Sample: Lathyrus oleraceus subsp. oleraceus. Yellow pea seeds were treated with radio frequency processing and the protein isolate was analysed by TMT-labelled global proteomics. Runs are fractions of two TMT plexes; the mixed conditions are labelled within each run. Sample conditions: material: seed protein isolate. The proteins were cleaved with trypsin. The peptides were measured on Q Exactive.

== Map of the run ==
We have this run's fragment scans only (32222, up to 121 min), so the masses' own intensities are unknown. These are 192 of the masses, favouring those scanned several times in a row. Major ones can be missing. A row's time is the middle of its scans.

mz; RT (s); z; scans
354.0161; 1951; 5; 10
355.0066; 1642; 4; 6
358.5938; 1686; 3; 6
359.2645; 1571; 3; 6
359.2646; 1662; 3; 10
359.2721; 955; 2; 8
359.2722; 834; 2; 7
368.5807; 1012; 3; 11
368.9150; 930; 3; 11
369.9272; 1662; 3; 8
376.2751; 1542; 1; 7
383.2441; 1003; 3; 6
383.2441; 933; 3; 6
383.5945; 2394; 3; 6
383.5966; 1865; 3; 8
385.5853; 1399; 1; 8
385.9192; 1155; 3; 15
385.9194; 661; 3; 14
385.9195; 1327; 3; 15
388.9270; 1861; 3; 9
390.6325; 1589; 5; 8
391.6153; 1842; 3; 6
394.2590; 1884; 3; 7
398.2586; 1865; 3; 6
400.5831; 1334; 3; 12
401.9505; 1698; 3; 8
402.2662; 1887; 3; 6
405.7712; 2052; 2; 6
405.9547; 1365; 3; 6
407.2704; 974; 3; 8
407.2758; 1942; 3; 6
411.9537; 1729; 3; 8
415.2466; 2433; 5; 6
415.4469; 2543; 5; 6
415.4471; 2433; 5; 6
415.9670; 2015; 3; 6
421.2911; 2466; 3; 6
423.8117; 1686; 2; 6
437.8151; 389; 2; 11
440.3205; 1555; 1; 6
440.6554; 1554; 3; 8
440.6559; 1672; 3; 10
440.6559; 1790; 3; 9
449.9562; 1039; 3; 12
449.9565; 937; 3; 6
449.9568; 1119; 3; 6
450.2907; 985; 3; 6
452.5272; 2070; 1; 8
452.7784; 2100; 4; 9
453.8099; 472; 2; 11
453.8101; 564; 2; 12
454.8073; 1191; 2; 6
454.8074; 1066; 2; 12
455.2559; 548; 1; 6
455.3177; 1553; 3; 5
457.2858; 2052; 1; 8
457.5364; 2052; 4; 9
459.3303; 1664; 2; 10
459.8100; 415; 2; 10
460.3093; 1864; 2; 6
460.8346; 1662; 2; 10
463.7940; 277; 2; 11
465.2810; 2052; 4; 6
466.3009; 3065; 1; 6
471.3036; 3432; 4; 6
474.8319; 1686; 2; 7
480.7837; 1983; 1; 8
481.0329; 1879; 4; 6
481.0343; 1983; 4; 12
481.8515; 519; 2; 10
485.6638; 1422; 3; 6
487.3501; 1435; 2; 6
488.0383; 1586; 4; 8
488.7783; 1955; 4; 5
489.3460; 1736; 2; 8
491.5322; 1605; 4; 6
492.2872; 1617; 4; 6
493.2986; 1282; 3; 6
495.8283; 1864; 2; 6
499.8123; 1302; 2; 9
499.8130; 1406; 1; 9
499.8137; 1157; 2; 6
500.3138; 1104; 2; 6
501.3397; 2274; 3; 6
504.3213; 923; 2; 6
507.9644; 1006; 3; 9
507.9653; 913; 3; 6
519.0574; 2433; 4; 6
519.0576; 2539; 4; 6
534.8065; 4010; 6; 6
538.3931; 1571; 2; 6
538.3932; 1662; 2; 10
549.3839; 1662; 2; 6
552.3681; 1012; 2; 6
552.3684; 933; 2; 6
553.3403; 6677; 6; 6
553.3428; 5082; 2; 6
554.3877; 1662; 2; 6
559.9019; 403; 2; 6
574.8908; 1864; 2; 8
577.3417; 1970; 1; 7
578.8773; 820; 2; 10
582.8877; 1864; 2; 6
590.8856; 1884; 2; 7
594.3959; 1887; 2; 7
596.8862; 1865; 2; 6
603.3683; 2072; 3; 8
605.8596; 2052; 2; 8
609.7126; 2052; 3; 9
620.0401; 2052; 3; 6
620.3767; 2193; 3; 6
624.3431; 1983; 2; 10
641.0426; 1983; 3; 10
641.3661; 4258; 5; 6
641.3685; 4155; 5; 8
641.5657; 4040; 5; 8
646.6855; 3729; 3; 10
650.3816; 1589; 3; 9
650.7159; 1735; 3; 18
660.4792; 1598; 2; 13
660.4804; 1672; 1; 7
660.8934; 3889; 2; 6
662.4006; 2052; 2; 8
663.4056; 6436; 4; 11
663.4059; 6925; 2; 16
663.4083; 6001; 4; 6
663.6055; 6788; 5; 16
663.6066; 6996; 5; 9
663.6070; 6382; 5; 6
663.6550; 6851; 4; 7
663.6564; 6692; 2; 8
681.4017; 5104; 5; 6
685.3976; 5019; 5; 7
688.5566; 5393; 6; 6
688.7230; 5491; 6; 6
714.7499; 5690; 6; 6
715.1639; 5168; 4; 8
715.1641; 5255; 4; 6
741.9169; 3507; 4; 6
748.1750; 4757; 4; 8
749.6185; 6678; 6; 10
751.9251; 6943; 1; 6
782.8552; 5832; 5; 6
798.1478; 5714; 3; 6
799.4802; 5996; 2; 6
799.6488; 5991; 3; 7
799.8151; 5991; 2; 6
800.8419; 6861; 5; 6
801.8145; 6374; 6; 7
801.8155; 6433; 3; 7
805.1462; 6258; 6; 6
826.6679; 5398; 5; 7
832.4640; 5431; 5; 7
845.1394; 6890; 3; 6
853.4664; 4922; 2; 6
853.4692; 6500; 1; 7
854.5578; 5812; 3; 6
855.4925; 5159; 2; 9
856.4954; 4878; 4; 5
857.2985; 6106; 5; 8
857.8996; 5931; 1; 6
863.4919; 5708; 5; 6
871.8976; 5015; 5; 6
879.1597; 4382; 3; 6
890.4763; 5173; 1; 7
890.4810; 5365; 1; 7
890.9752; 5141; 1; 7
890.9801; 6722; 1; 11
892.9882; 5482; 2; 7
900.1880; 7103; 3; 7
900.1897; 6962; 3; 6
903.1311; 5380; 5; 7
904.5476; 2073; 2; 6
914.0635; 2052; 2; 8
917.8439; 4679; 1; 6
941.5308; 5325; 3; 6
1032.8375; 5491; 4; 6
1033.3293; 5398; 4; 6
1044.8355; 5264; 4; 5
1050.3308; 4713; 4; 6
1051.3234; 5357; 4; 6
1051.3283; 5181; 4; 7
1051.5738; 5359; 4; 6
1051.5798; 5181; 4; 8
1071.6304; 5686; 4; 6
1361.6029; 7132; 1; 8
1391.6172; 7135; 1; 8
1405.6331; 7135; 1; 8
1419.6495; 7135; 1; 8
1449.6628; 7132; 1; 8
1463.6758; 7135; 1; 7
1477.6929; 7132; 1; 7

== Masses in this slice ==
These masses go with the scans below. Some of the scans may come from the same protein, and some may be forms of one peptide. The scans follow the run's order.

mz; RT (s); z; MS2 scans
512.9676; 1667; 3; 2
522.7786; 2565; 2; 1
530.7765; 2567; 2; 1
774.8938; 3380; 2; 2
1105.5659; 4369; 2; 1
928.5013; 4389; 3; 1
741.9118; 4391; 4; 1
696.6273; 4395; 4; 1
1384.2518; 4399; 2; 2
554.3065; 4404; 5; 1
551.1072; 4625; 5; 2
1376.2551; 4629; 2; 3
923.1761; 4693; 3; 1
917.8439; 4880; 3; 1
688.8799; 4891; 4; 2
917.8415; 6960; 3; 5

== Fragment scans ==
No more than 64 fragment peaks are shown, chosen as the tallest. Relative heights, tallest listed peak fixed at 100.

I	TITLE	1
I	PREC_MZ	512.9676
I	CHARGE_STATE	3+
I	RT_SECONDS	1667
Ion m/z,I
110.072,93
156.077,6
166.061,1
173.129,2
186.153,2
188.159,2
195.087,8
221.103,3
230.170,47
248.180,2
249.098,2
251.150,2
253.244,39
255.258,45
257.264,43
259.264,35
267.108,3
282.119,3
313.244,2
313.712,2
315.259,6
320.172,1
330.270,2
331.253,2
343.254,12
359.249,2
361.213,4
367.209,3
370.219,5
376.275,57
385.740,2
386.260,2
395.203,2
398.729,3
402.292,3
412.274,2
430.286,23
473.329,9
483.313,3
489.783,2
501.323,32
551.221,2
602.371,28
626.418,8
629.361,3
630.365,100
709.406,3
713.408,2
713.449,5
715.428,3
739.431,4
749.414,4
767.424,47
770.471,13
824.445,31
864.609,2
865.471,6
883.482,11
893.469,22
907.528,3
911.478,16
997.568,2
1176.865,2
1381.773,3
Matched peaks:
y1+: 376.28
y3+: 626.42
y3++: 313.71
y4+: 713.45
y5+: 770.47
y5++: 385.74
y6+: 907.53
b1+: 343.25
b2+: 430.29
b3+: 501.32
b4+: 630.37
b5+: 767.42
b6+: 824.45
b7+: 911.48
y1-NH3+: 359.25
b2-H2O+: 412.27
b3-H2O+: 483.31
b5-H2O+: 749.41
b7-H2O+: 893.47
a1+: 315.26
a2+: 402.29
a3+: 473.33
a4+: 602.37
a5+: 739.43
a7+: 883.48
int(HG): 195.09
int(EH-H2O): 249.10
int(LH): 251.15
int(EH): 267.11
int(HGS): 282.12
int(HGSL): 395.20
H immonium: 110.07
whole tag: 230.17
Putative peptide: [+229.1629]-LSAEHGSLHK[+229.1629]
Match confidence: confident
Close rivals: nothing close
Source protein: Legumin A2 (LEGA2, P15838) (or a close relative)

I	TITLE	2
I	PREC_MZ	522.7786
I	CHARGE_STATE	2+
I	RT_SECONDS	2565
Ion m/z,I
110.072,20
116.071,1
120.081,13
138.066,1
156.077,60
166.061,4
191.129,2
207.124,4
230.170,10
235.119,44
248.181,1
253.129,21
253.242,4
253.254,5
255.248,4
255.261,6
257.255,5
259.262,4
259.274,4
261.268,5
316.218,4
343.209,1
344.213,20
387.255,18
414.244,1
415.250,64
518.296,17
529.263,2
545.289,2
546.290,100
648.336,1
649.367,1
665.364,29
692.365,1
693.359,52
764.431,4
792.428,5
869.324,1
Matched peaks:
y1+: 156.08
y2+: 253.13
b1+: 344.21
b2+: 415.25
b3+: 546.29
b4+: 693.36
b5+: 792.43
y1-H2O+: 138.07
y2-H2O+: 235.12
b3-NH3+: 529.26
a1+: 316.22
a2+: 387.26
a3+: 518.30
a4+: 665.36
a5+: 764.43
H immonium: 110.07
F immonium: 120.08
whole tag: 230.17
Putative peptide: [+229.1629]-NAMFVPH
Match confidence: confident
Close rivals: nothing close
Source protein: Legumin A2 (LEGA2, P15838) (or a close relative)

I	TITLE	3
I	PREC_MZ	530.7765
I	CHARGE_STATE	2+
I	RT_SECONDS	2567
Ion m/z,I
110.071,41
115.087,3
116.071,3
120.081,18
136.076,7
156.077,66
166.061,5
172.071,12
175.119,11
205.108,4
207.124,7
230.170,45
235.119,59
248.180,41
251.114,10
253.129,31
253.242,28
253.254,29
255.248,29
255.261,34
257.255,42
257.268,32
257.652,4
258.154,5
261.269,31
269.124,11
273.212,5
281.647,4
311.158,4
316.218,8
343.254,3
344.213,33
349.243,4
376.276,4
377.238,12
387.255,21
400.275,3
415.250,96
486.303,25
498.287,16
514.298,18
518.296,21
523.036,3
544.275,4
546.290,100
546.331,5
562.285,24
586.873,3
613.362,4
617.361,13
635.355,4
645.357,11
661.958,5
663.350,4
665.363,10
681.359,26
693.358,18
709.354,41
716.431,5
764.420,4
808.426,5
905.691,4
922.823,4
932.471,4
Against scan 2, this peptide measures about 16.00 Da heavier. The peaks in common include that scan's b1+, b2+, y1+ and y2+. Shifted by that mass: scan 2's b3+ to 562.29, b4+ to 709.35, b5+ to 808.43.
Matched peaks:
y1+: 156.08
y2+: 253.13
b1+: 344.21
b2+: 415.25
b3+: 562.29
b4+: 709.35
b5+: 808.43
y2-H2O+: 235.12
b3-CH4SO+: 498.29
b3-H2O+: 544.28
b4-CH4SO+: 645.36
a1+: 316.22
a2+: 387.26
a4+: 681.36
H immonium: 110.07
F immonium: 120.08
whole tag: 230.17
Putative peptide: [+229.1629]-NAM[+15.9949]FVPH
Match confidence: confident
Close rivals: nothing close
Source protein: Legumin A2 (LEGA2, P15838) (or a close relative)

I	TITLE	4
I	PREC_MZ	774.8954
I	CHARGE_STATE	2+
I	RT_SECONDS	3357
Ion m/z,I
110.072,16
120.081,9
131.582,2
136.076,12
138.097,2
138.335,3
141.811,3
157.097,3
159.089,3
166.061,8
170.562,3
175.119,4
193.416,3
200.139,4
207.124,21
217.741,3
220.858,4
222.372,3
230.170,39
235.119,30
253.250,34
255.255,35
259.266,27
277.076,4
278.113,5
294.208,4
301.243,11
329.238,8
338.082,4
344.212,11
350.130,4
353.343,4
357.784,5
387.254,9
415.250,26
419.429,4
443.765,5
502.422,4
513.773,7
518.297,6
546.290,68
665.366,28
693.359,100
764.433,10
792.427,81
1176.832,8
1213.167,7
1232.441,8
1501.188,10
Relative to scan 2, this peptide measures about 504.23 Da heavier. Shared peaks include that scan's b1+, b2+, b3+, b4+ and b5+.
Matched peaks:
b1+: 344.21
b2+: 415.25
b3+: 546.29
b4+: 693.36
b5+: 792.43
b7++: 513.77
a2+: 387.25
a3+: 518.30
a4+: 665.37
a5+: 764.43
int(PH-CO): 207.12
int(PH): 235.12
int(YN): 278.11
H immonium: 110.07
F immonium: 120.08
Y immonium: 136.08
whole tag: 230.17
Putative peptide: [+229.1629]-NAMFVPHYNLN
Match confidence: fairly confident
Close rivals: nothing close
Source protein: Legumin A2 (LEGA2, P15838) (or a close relative)

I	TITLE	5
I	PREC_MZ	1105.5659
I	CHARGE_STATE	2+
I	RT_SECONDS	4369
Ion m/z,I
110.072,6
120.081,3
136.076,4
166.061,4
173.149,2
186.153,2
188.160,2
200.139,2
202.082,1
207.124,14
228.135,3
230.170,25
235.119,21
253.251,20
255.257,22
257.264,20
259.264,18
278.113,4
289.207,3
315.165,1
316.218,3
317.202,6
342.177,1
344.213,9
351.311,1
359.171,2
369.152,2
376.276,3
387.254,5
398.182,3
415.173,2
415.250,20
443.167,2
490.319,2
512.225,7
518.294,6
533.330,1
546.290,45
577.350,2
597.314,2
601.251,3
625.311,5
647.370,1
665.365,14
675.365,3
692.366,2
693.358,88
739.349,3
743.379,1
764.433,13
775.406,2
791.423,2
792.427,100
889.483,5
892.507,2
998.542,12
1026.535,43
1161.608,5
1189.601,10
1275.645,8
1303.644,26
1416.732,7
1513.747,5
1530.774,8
Against scan 4, this peptide measures about 661.34 Da heavier. The peaks in common include that scan's b1+, b2+, b3+, b4+ and b5+.
Matched peaks:
b1+: 344.21
b2+: 415.25
b3+: 546.29
b4+: 693.36
b5+: 792.43
b6+: 889.48
b7+: 1026.54
b8+: 1189.60
b9+: 1303.64
b10+: 1416.73
b11+: 1530.77
b5-NH3+: 775.41
b11-NH3+: 1513.75
a1+: 316.22
a2+: 387.25
a3+: 518.29
a4+: 665.37
a5+: 764.43
a7+: 998.54
a8+: 1161.61
a9+: 1275.65
int(NL-CO): 200.14
int(NS): 202.08
int(PH-CO): 207.12
int(NL): 228.14
int(PH): 235.12
int(YN): 278.11
int(NSI): 315.17
int(NLN): 342.18
int(PHY): 398.18
int(HYN): 415.17
int(PHYN): 512.23
int(PHYNL): 625.31
int(PHYNLN): 739.35
H immonium: 110.07
F immonium: 120.08
Y immonium: 136.08
whole tag: 230.17
Putative peptide: [+229.1629]-NAMFVPHYNLNANSIIY
Match confidence: confident
Close rivals: nothing close
Source protein: Legumin A2 (LEGA2, P15838) (or a close relative)

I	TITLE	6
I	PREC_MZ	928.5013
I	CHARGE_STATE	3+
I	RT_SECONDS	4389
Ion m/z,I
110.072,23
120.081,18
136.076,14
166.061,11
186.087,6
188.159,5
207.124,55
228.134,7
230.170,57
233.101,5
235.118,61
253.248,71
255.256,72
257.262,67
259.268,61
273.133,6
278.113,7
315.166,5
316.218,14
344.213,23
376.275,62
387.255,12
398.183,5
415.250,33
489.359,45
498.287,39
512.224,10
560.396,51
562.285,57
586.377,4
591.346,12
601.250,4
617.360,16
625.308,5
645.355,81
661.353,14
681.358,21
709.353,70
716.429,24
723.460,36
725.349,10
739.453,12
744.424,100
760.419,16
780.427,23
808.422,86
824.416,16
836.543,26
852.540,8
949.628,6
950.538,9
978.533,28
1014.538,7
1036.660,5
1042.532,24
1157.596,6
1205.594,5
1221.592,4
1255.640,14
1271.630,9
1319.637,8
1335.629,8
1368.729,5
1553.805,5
Matched peaks:
y1+: 376.28
y2+: 489.36
y3+: 560.40
y4+: 723.46
y5+: 836.54
y6+: 949.63
y7+: 1036.66
b1+: 344.21
b2+: 415.25
b3+: 562.29
b4+: 709.35
b5+: 808.42
b8+: 1221.59
b9+: 1335.63
y11-NH3++: 716.43
b3-CH4SO+: 498.29
b4-CH4SO+: 645.36
b5-CH4SO+: 744.42
b8-CH4SO+: 1157.60
b9-CH4SO+: 1271.63
a1+: 316.22
a2+: 387.26
a4+: 681.36
a5+: 780.43
int(NSI): 315.17
H immonium: 110.07
F immonium: 120.08
Y immonium: 136.08
whole tag: 230.17
Putative peptide: [+229.1629]-NAM[+15.9949]FVPH[+15.9949]YNLNANSIIYALK[+229.1629]
Match confidence: doubtful
Close rivals: [+229.1629]-NAM[+15.9949]FVP[+15.9949]HYNLNANSIIYALK[+229.1629] (doubtful)
Too few site-determining ions to place the modification firmly.
Source protein: Legumin A2 (LEGA2, P15838) (or a close relative), if the peptide is right

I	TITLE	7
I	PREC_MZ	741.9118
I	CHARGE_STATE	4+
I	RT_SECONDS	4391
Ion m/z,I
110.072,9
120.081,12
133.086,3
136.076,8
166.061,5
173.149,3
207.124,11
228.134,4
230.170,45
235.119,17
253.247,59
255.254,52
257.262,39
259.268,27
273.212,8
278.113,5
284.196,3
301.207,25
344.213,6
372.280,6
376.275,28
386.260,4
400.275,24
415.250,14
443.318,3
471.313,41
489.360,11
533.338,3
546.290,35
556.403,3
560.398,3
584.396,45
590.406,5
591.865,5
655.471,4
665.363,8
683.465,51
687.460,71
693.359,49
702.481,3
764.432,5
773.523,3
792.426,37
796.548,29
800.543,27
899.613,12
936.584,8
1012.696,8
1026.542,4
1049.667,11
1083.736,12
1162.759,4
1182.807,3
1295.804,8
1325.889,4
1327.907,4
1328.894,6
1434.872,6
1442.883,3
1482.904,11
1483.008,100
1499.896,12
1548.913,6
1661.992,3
Against scan 5, the neutral mass is about 754.50 Da heavier. Recurring here: that scan's b1+, b2+, b3+, b4+, b5+ and b7+.
Matched peaks:
y4+: 702.48
y5+: 773.52
y6+: 936.58
y7+: 1049.67
y8+: 1162.76
y11+: 1434.87
y12+: 1548.91
y13+: 1661.99
b1+: 344.21
b2+: 415.25
b3+: 546.29
b4+: 693.36
b5+: 792.43
b7+: 1026.54
a4+: 665.36
a5+: 764.43
H immonium: 110.07
F immonium: 120.08
Y immonium: 136.08
whole tag: 230.17
Putative peptide: [+229.1629]-NAMFVPHYNLNANSIIYALK[+229.1629]GR
Match confidence: confident
Close rivals: nothing close
Source protein: Legumin A2 (LEGA2, P15838) (or a close relative)
Looks chimeric with: [+229.1629]-AVALVLPTLK[+229.1629] (2+), giving y1+ 376.28, b2+ 400.28, b3+ 471.31, y2+ 489.36, b4+ 584.40, y3+ 590.41, b5+ 683.47, y4+ 687.46, b6+ 796.55, y5+ 800.54, y6+ 899.61, y7+ 1012.70, y8+ 1083.74, y9+ 1182.81

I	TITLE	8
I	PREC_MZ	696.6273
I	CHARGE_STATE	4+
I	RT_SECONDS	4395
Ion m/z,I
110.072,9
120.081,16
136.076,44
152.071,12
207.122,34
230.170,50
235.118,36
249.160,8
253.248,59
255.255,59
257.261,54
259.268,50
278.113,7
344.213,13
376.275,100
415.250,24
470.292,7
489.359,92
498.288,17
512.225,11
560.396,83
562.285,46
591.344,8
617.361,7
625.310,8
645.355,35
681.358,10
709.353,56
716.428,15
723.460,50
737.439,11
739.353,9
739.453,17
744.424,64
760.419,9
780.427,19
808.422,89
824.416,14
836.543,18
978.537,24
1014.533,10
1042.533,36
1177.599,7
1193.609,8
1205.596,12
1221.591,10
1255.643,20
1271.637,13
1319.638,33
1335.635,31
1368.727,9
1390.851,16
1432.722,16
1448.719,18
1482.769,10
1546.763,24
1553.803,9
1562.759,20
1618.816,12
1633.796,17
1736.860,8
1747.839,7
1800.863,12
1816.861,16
Matched peaks:
y1+: 376.28
y2+: 489.36
y3+: 560.40
y4+: 723.46
y5+: 836.54
b1+: 344.21
b2+: 415.25
b3+: 562.29
b4+: 709.35
b5+: 808.42
b8+: 1221.59
b9+: 1335.64
b10+: 1448.72
b11+: 1562.76
b12+: 1633.80
b13+: 1747.84
y11-NH3++: 716.43
b3-CH4SO+: 498.29
b4-CH4SO+: 645.36
b5-CH4SO+: 744.42
b9-CH4SO+: 1271.64
b14-H2O+: 1816.86
a4+: 681.36
a5+: 780.43
int(YN): 278.11
H immonium: 110.07
F immonium: 120.08
Y immonium: 136.08
whole tag: 230.17
Putative peptide: [+229.1629]-NAM[+15.9949]FVPH[+15.9949]YNLNANSIIYALK[+229.1629]
Match confidence: doubtful
Close rivals: [+229.1629]-NAM[+15.9949]FVP[+15.9949]HYNLNANSIIYALK[+229.1629] (doubtful)
Too few site-determining ions to place the modification firmly.
Source protein: Legumin A2 (LEGA2, P15838) (or a close relative), if the peptide is right

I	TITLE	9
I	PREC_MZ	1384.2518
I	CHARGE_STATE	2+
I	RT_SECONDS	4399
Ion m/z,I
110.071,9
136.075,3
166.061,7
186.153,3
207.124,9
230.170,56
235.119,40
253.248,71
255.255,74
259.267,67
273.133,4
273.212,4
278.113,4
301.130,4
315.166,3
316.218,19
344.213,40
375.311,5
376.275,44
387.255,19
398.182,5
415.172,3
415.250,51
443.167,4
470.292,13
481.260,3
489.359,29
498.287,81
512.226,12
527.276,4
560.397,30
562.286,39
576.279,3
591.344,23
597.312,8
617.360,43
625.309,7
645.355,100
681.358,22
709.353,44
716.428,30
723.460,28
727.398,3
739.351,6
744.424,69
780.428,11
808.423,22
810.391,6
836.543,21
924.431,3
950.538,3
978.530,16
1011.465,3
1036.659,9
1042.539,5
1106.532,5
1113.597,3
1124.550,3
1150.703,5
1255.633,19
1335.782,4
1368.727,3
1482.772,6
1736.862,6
Against scan 3, the neutral mass is about 1706.95 Da heavier. Recurring here: that scan's b1+, b2+, b3+, b4+ and b5+.
Matched peaks:
y1+: 376.28
y2+: 489.36
y3+: 560.40
y4+: 723.46
y5+: 836.54
y7+: 1036.66
y8+: 1150.70
y10+: 1335.78
b1+: 344.21
b2+: 415.25
b3+: 562.29
b4+: 709.35
b5+: 808.42
b7+: 1042.54
y11-NH3++: 716.43
b3-CH4SO+: 498.29
b4-CH4SO+: 645.36
b5-CH4SO+: 744.42
b7-CH4SO+: 978.53
b9-CH4SO+: 1255.63
b10-CH4SO+: 1368.73
b11-CH4SO+: 1482.77
a1+: 316.22
a2+: 387.26
a4+: 681.36
a5+: 780.43
int(NSI): 315.17
int(PHY): 398.18
int(HYN): 415.17
int(PHYN): 512.23
int(PHYNL): 625.31
int(PHYNLN): 739.35
H immonium: 110.07
Y immonium: 136.08
whole tag: 230.17
Putative peptide: [+229.1629]-NAM[+15.9949]FVPHYNLNANSIIYALK[+229.1629]
Match confidence: confident
Close rivals: nothing close
Source protein: Legumin A2 (LEGA2, P15838) (or a close relative)

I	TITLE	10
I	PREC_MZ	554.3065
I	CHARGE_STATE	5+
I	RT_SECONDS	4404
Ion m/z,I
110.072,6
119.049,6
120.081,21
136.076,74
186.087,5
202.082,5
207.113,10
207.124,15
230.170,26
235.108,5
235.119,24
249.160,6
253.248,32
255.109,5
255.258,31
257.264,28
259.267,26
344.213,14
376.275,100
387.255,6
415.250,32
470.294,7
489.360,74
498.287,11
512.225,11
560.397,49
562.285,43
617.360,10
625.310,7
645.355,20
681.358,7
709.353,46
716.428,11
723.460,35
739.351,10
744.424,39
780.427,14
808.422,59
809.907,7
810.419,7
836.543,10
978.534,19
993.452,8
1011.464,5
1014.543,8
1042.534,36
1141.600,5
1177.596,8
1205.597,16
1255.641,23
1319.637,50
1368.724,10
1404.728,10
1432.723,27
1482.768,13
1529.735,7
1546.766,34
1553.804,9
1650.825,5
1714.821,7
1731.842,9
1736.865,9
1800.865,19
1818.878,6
Same neutral mass as scan 9, at another charge and at about the same time. Shared peaks include that scan's b4+, b5+, b7+, y1+, y2+, y3+, y4+ and y5+.
Matched peaks:
y1+: 376.28
y2+: 489.36
y3+: 560.40
y4+: 723.46
y5+: 836.54
b1+: 344.21
b2+: 415.25
b3+: 562.29
b4+: 709.35
b5+: 808.42
b7+: 1042.53
b8+: 1205.60
b9+: 1319.64
b10+: 1432.72
b11+: 1546.77
b13+: 1731.84
b14+: 1818.88
y11-NH3++: 716.43
b3-CH4SO+: 498.29
b4-CH4SO+: 645.36
b5-CH4SO+: 744.42
b7-CH4SO+: 978.53
b8-CH4SO+: 1141.60
b9-CH4SO+: 1255.64
b10-CH4SO+: 1368.72
b11-CH4SO+: 1482.77
b11-NH3+: 1529.74
b12-CH4SO+: 1553.80
b13-NH3+: 1714.82
b14-H2O+: 1800.87
a2+: 387.26
a4+: 681.36
a5+: 780.43
a7+: 1014.54
a8+: 1177.60
a10+: 1404.73
int(NA): 186.09
int(NS): 202.08
int(YA-CO): 207.11
int(PH-CO): 207.12
int(YA): 235.11
int(PH): 235.12
int(PHYN): 512.23
int(PHYNL): 625.31
int(PHYNLN): 739.35
H immonium: 110.07
F immonium: 120.08
Y immonium: 136.08
whole tag: 230.17
Putative peptide: [+229.1629]-NAM[+15.9949]FVPHYNLNANSIIYALK[+229.1629]
Match confidence: confident
Close rivals: nothing close
Source protein: Legumin A2 (LEGA2, P15838) (or a close relative)

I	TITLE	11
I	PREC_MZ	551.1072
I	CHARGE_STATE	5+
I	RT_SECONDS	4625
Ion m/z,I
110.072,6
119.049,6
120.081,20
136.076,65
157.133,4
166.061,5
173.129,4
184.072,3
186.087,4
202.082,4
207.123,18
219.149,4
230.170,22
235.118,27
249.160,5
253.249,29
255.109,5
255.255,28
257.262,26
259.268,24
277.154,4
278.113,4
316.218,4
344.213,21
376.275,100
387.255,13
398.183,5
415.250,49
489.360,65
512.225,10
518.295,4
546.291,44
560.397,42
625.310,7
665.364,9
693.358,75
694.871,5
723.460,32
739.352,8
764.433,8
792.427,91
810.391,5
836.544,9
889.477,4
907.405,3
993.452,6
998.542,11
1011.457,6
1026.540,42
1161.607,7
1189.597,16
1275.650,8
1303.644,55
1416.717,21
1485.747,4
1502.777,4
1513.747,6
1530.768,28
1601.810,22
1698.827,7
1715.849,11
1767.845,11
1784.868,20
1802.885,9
Relative to scan 9, this peptide measures about 15.99 Da lighter. Recurring here: scan 9's b1+, b2+, y1+, y2+, y3+, y4+ and y5+. Moved by the same mass: scan 9's b3+ to 546.29, b4+ to 693.36, b5+ to 792.43, b7+ to 1026.54.
Matched peaks:
y1+: 376.28
y2+: 489.36
y3+: 560.40
y4+: 723.46
y5+: 836.54
b1+: 344.21
b2+: 415.25
b3+: 546.29
b4+: 693.36
b5+: 792.43
b6+: 889.48
b7+: 1026.54
b8+: 1189.60
b9+: 1303.64
b10+: 1416.72
b11+: 1530.77
b12+: 1601.81
b13+: 1715.85
b14+: 1802.89
b11-NH3+: 1513.75
b13-NH3+: 1698.83
b14-H2O+: 1784.87
a1+: 316.22
a2+: 387.26
a3+: 518.30
a4+: 665.36
a5+: 764.43
a7+: 998.54
a8+: 1161.61
a9+: 1275.65
a11+: 1502.78
int(NS-H2O): 184.07
int(NA): 186.09
int(NS): 202.08
int(PH-CO): 207.12
int(PH): 235.12
int(IY-CO): 249.16
int(IY): 277.15
int(YN): 278.11
int(PHY): 398.18
int(PHYN): 512.23
int(PHYNL): 625.31
int(PHYNLN): 739.35
H immonium: 110.07
F immonium: 120.08
Y immonium: 136.08
whole tag: 230.17
Putative peptide: [+229.1629]-NAMFVPHYNLNANSIIYALK[+229.1629]
Match confidence: confident
Close rivals: nothing close
Source protein: Legumin A2 (LEGA2, P15838) (or a close relative)

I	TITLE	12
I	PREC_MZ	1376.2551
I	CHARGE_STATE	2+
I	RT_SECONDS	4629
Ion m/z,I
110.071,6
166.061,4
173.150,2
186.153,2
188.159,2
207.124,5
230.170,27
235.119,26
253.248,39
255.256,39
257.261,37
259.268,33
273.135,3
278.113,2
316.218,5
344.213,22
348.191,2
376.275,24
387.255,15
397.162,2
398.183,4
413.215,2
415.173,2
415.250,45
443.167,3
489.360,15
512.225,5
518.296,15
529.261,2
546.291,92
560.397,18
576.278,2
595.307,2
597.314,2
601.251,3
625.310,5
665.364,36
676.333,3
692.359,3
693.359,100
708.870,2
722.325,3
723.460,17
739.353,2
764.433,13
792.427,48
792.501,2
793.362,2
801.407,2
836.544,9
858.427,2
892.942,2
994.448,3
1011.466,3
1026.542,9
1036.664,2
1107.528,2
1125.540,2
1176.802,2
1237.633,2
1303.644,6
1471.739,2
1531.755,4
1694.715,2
The same neutral mass as scan 11, in a different charge state and at about the same time. Shared peaks include that scan's b5+, b7+, b9+, y1+, y2+, y3+, y4+ and y5+.
Matched peaks:
y1+: 376.28
y2+: 489.36
y3+: 560.40
y4+: 723.46
y5+: 836.54
y7+: 1036.66
b1+: 344.21
b2+: 415.25
b3+: 546.29
b4+: 693.36
b5+: 792.43
b7+: 1026.54
b9+: 1303.64
b10++: 708.87
b12++: 801.41
b13++: 858.43
b3-NH3+: 529.26
b4-NH3+: 676.33
b14-H2O++: 892.94
a1+: 316.22
a2+: 387.26
a3+: 518.30
a4+: 665.36
a5+: 764.43
int(PH-CO): 207.12
int(PH): 235.12
int(YN): 278.11
int(IYA): 348.19
int(PHY): 398.18
int(NLNA): 413.22
int(HYN): 415.17
int(PHYN): 512.23
int(PHYNL): 625.31
int(PHYNLN): 739.35
H immonium: 110.07
whole tag: 230.17
Putative peptide: [+229.1629]-NAMFVPHYNLNANSIIYALK[+229.1629]
Match confidence: confident
Close rivals: nothing close
Source protein: Legumin A2 (LEGA2, P15838) (or a close relative)

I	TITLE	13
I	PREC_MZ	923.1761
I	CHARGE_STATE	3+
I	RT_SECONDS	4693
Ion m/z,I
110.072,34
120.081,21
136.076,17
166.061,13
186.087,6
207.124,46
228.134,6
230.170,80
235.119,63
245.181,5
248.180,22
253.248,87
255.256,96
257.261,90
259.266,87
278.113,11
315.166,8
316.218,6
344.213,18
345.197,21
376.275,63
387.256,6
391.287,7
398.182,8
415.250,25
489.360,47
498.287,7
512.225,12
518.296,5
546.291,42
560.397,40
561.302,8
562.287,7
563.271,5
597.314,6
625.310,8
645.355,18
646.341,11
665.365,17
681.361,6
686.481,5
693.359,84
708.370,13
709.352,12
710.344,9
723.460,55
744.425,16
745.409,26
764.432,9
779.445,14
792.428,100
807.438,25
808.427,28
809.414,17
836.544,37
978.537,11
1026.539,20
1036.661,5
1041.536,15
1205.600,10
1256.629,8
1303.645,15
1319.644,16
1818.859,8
Same neutral mass as scan 10, in a different charge state, but 5 min later. Recurring here: scan 10's b5+, b8+, b9+, y1+, y2+, y3+, y4+ and y5+.
Matched peaks:
y1+: 376.28
y2+: 489.36
y2++: 245.18
y3+: 560.40
y4+: 723.46
y5+: 836.54
y7+: 1036.66
b1+: 344.21
b2+: 415.25
b3+: 562.29
b4+: 709.35
b5+: 808.43
b8+: 1205.60
b9+: 1319.64
b12++: 809.41
b3-CH4SO+: 498.29
b4-CH4SO+: 645.36
b5-CH4SO+: 744.43
b7-CH4SO+: 978.54
a1+: 316.22
a2+: 387.26
a4+: 681.36
int(NSI): 315.17
int(PHY): 398.18
int(PHYN): 512.23
int(PHYNL): 625.31
H immonium: 110.07
F immonium: 120.08
Y immonium: 136.08
whole tag: 230.17
Putative peptide: [+229.1629]-NAM[+15.9949]FVPHYNLNANSIIYALK[+229.1629]
Match confidence: tentative
Close rivals: [+229.1629]-NAMFVPH[+15.9949]YNLNANSIIYALK[+229.1629] (doubtful); [+229.1629]-NAMFVP[+15.9949]HYNLNANSIIYALK[+229.1629] (doubtful)
Too few site-determining ions to place the modification firmly.
Source protein: Legumin A2 (LEGA2, P15838) (or a close relative)

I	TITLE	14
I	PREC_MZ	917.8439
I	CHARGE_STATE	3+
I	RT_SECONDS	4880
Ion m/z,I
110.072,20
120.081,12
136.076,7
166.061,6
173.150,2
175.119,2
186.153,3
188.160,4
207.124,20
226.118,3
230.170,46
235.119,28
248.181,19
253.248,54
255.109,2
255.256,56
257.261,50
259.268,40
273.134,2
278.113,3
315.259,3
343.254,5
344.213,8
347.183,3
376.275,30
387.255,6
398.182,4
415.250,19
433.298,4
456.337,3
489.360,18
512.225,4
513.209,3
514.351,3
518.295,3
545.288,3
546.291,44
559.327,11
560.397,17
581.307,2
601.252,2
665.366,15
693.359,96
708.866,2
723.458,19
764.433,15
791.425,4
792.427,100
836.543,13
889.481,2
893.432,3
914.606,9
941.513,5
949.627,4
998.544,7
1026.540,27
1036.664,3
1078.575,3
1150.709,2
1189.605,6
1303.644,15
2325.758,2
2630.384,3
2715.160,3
The same neutral mass as scan 11, at another charge, but 4 min later. Shared peaks include scan 11's b7+, b8+, b9+, y1+, y2+, y3+, y4+ and y5+.
Matched peaks:
y1+: 376.28
y2+: 489.36
y3+: 560.40
y4+: 723.46
y5+: 836.54
y6+: 949.63
y7+: 1036.66
y8+: 1150.71
b1+: 344.21
b2+: 415.25
b3+: 546.29
b4+: 693.36
b5+: 792.43
b6+: 889.48
b7+: 1026.54
b8+: 1189.61
b9+: 1303.64
b10++: 708.87
b14-NH3++: 893.43
a2+: 387.26
a3+: 518.30
a4+: 665.37
a5+: 764.43
a7+: 998.54
int(PH-CO): 207.12
int(PH): 235.12
int(YN): 278.11
int(PHY): 398.18
int(PHYN): 512.23
H immonium: 110.07
F immonium: 120.08
Y immonium: 136.08
whole tag: 230.17
Putative peptide: [+229.1629]-NAMFVPHYNLNANSIIYALK[+229.1629]
Match confidence: confident
Close rivals: nothing close
Source protein: Legumin A2 (LEGA2, P15838) (or a close relative)

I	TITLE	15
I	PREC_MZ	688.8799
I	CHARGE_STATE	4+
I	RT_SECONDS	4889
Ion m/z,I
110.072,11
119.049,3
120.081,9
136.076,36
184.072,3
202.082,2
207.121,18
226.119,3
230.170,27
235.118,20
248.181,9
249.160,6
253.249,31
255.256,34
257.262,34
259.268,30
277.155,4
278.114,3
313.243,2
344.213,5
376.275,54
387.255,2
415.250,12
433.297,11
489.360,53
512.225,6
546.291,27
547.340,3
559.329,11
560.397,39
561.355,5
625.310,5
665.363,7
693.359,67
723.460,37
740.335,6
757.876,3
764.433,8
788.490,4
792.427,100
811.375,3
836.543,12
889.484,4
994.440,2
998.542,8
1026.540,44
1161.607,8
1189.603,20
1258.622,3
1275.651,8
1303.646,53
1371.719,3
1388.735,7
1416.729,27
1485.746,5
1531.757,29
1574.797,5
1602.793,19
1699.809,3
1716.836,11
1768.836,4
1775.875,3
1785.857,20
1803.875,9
Compared with scan 14, this peptide measures about 0.98 Da heavier. Shared peaks include scan 14's b7+, b8+, b9+, y1+, y2+, y3+, y4+ and y5+.
Matched peaks:
y1+: 376.28
y2+: 489.36
y3+: 560.40
y4+: 723.46
y5+: 836.54
b1+: 344.21
b2+: 415.25
b3+: 546.29
b4+: 693.36
b5+: 792.43
b6+: 889.48
b7+: 1026.54
b8+: 1189.60
b9+: 1303.65
b10+: 1416.73
b11+: 1531.76
b12+: 1602.79
b13+: 1716.84
b14+: 1803.88
b11-NH3++: 757.88
b13-NH3+: 1699.81
b14-H2O+: 1785.86
a2+: 387.26
a4+: 665.36
a5+: 764.43
a7+: 998.54
a8+: 1161.61
a9+: 1275.65
a10+: 1388.74
a12+: 1574.80
a14+: 1775.88
int(NS-H2O): 184.07
int(NS): 202.08
int(PH): 235.12
int(IY-CO): 249.16
int(IY): 277.16
int(YN): 278.11
int(PHYN): 512.23
int(PHYNL): 625.31
int(PHYNLN[+0.9840]): 740.34
H immonium: 110.07
F immonium: 120.08
Y immonium: 136.08
whole tag: 230.17
Putative peptide: [+229.1629]-NAMFVPHYNLN[+0.9840]ANSIIYALK[+229.1629]
Match confidence: fairly confident
Close rivals: nothing close
Source protein: Legumin A2 (LEGA2, P15838) (or a close relative)

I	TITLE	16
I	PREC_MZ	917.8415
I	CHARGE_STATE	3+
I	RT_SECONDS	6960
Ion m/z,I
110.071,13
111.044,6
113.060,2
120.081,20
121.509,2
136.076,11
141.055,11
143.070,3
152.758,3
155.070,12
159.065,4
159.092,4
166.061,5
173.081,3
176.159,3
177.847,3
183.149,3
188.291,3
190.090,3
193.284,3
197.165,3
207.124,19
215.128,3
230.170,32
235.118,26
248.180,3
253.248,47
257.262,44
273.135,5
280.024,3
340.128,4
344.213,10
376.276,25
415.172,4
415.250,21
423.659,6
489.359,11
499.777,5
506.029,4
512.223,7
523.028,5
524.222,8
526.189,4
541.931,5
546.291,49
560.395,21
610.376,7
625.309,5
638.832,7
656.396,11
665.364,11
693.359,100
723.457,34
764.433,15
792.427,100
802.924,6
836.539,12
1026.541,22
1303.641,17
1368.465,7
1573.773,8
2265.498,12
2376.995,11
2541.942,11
The same neutral mass as scan 11, at another charge, but 39 min later. Shared peaks include scan 11's b5+, b7+, b9+, y1+, y2+, y3+, y4+ and y5+.
Matched peaks:
y1+: 376.28
y2+: 489.36
y3+: 560.40
y4+: 723.46
y5+: 836.54
b1+: 344.21
b2+: 415.25
b3+: 546.29
b4+: 693.36
b5+: 792.43
b7+: 1026.54
b9+: 1303.64
a4+: 665.36
a5+: 764.43
int(PH-CO): 207.12
int(PH): 235.12
int(HYN): 415.17
int(PHYN): 512.22
int(PHYNL): 625.31
H immonium: 110.07
F immonium: 120.08
Y immonium: 136.08
whole tag: 230.17
Putative peptide: [+229.1629]-NAMFVPHYNLNANSIIYALK[+229.1629]
Match confidence: confident
Close rivals: nothing close
Source protein: Legumin A2 (LEGA2, P15838) (or a close relative)

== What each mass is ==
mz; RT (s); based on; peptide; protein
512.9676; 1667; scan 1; [+229.1629]-LSAEHGSLHK[+229.1629]; LEGA2 (or a close relative)
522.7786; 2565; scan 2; [+229.1629]-NAMFVPH; LEGA2 (or a close relative)
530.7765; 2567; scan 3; [+229.1629]-NAM[+15.9949]FVPH; LEGA2 (or a close relative)
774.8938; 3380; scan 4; [+229.1629]-NAMFVPHYNLN; LEGA2 (or a close relative)
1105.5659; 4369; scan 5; [+229.1629]-NAMFVPHYNLNANSIIY; LEGA2 (or a close relative)
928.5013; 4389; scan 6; [+229.1629]-NAM[+15.9949]FVPH[+15.9949]YNLNANSIIYALK[+229.1629] (only a guess); LEGA2 (or a close relative), if the peptide is right
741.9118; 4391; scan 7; [+229.1629]-NAMFVPHYNLNANSIIYALK[+229.1629]GR; LEGA2 (or a close relative)
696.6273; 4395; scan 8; [+229.1629]-NAM[+15.9949]FVPH[+15.9949]YNLNANSIIYALK[+229.1629] (only a guess); LEGA2 (or a close relative), if the peptide is right
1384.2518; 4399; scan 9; [+229.1629]-NAM[+15.9949]FVPHYNLNANSIIYALK[+229.1629]; LEGA2 (or a close relative)
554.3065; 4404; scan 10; [+229.1629]-NAM[+15.9949]FVPHYNLNANSIIYALK[+229.1629]; LEGA2 (or a close relative)
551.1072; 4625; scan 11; [+229.1629]-NAMFVPHYNLNANSIIYALK[+229.1629]; LEGA2 (or a close relative)
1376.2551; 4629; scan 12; [+229.1629]-NAMFVPHYNLNANSIIYALK[+229.1629]; LEGA2 (or a close relative)
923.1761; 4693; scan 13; [+229.1629]-NAM[+15.9949]FVPHYNLNANSIIYALK[+229.1629] (site uncertain); LEGA2 (or a close relative)
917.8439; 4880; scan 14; [+229.1629]-NAMFVPHYNLNANSIIYALK[+229.1629]; LEGA2 (or a close relative)
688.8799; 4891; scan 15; [+229.1629]-NAMFVPHYNLN[+0.9840]ANSIIYALK[+229.1629]; LEGA2 (or a close relative)
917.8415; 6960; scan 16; [+229.1629]-NAMFVPHYNLNANSIIYALK[+229.1629]; LEGA2 (or a close relative)

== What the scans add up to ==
- Scans 1, 2, 3, 4, 5, 7, 9, 10, 11, 12, 13, 14, 15 and 16: 6 peptides of Legumin A2 (LEGA2, P15838). These scans cover residues 382-413 of its 520 residues. Each could also come from a close relative. Scans 6 and 8 may belong here too.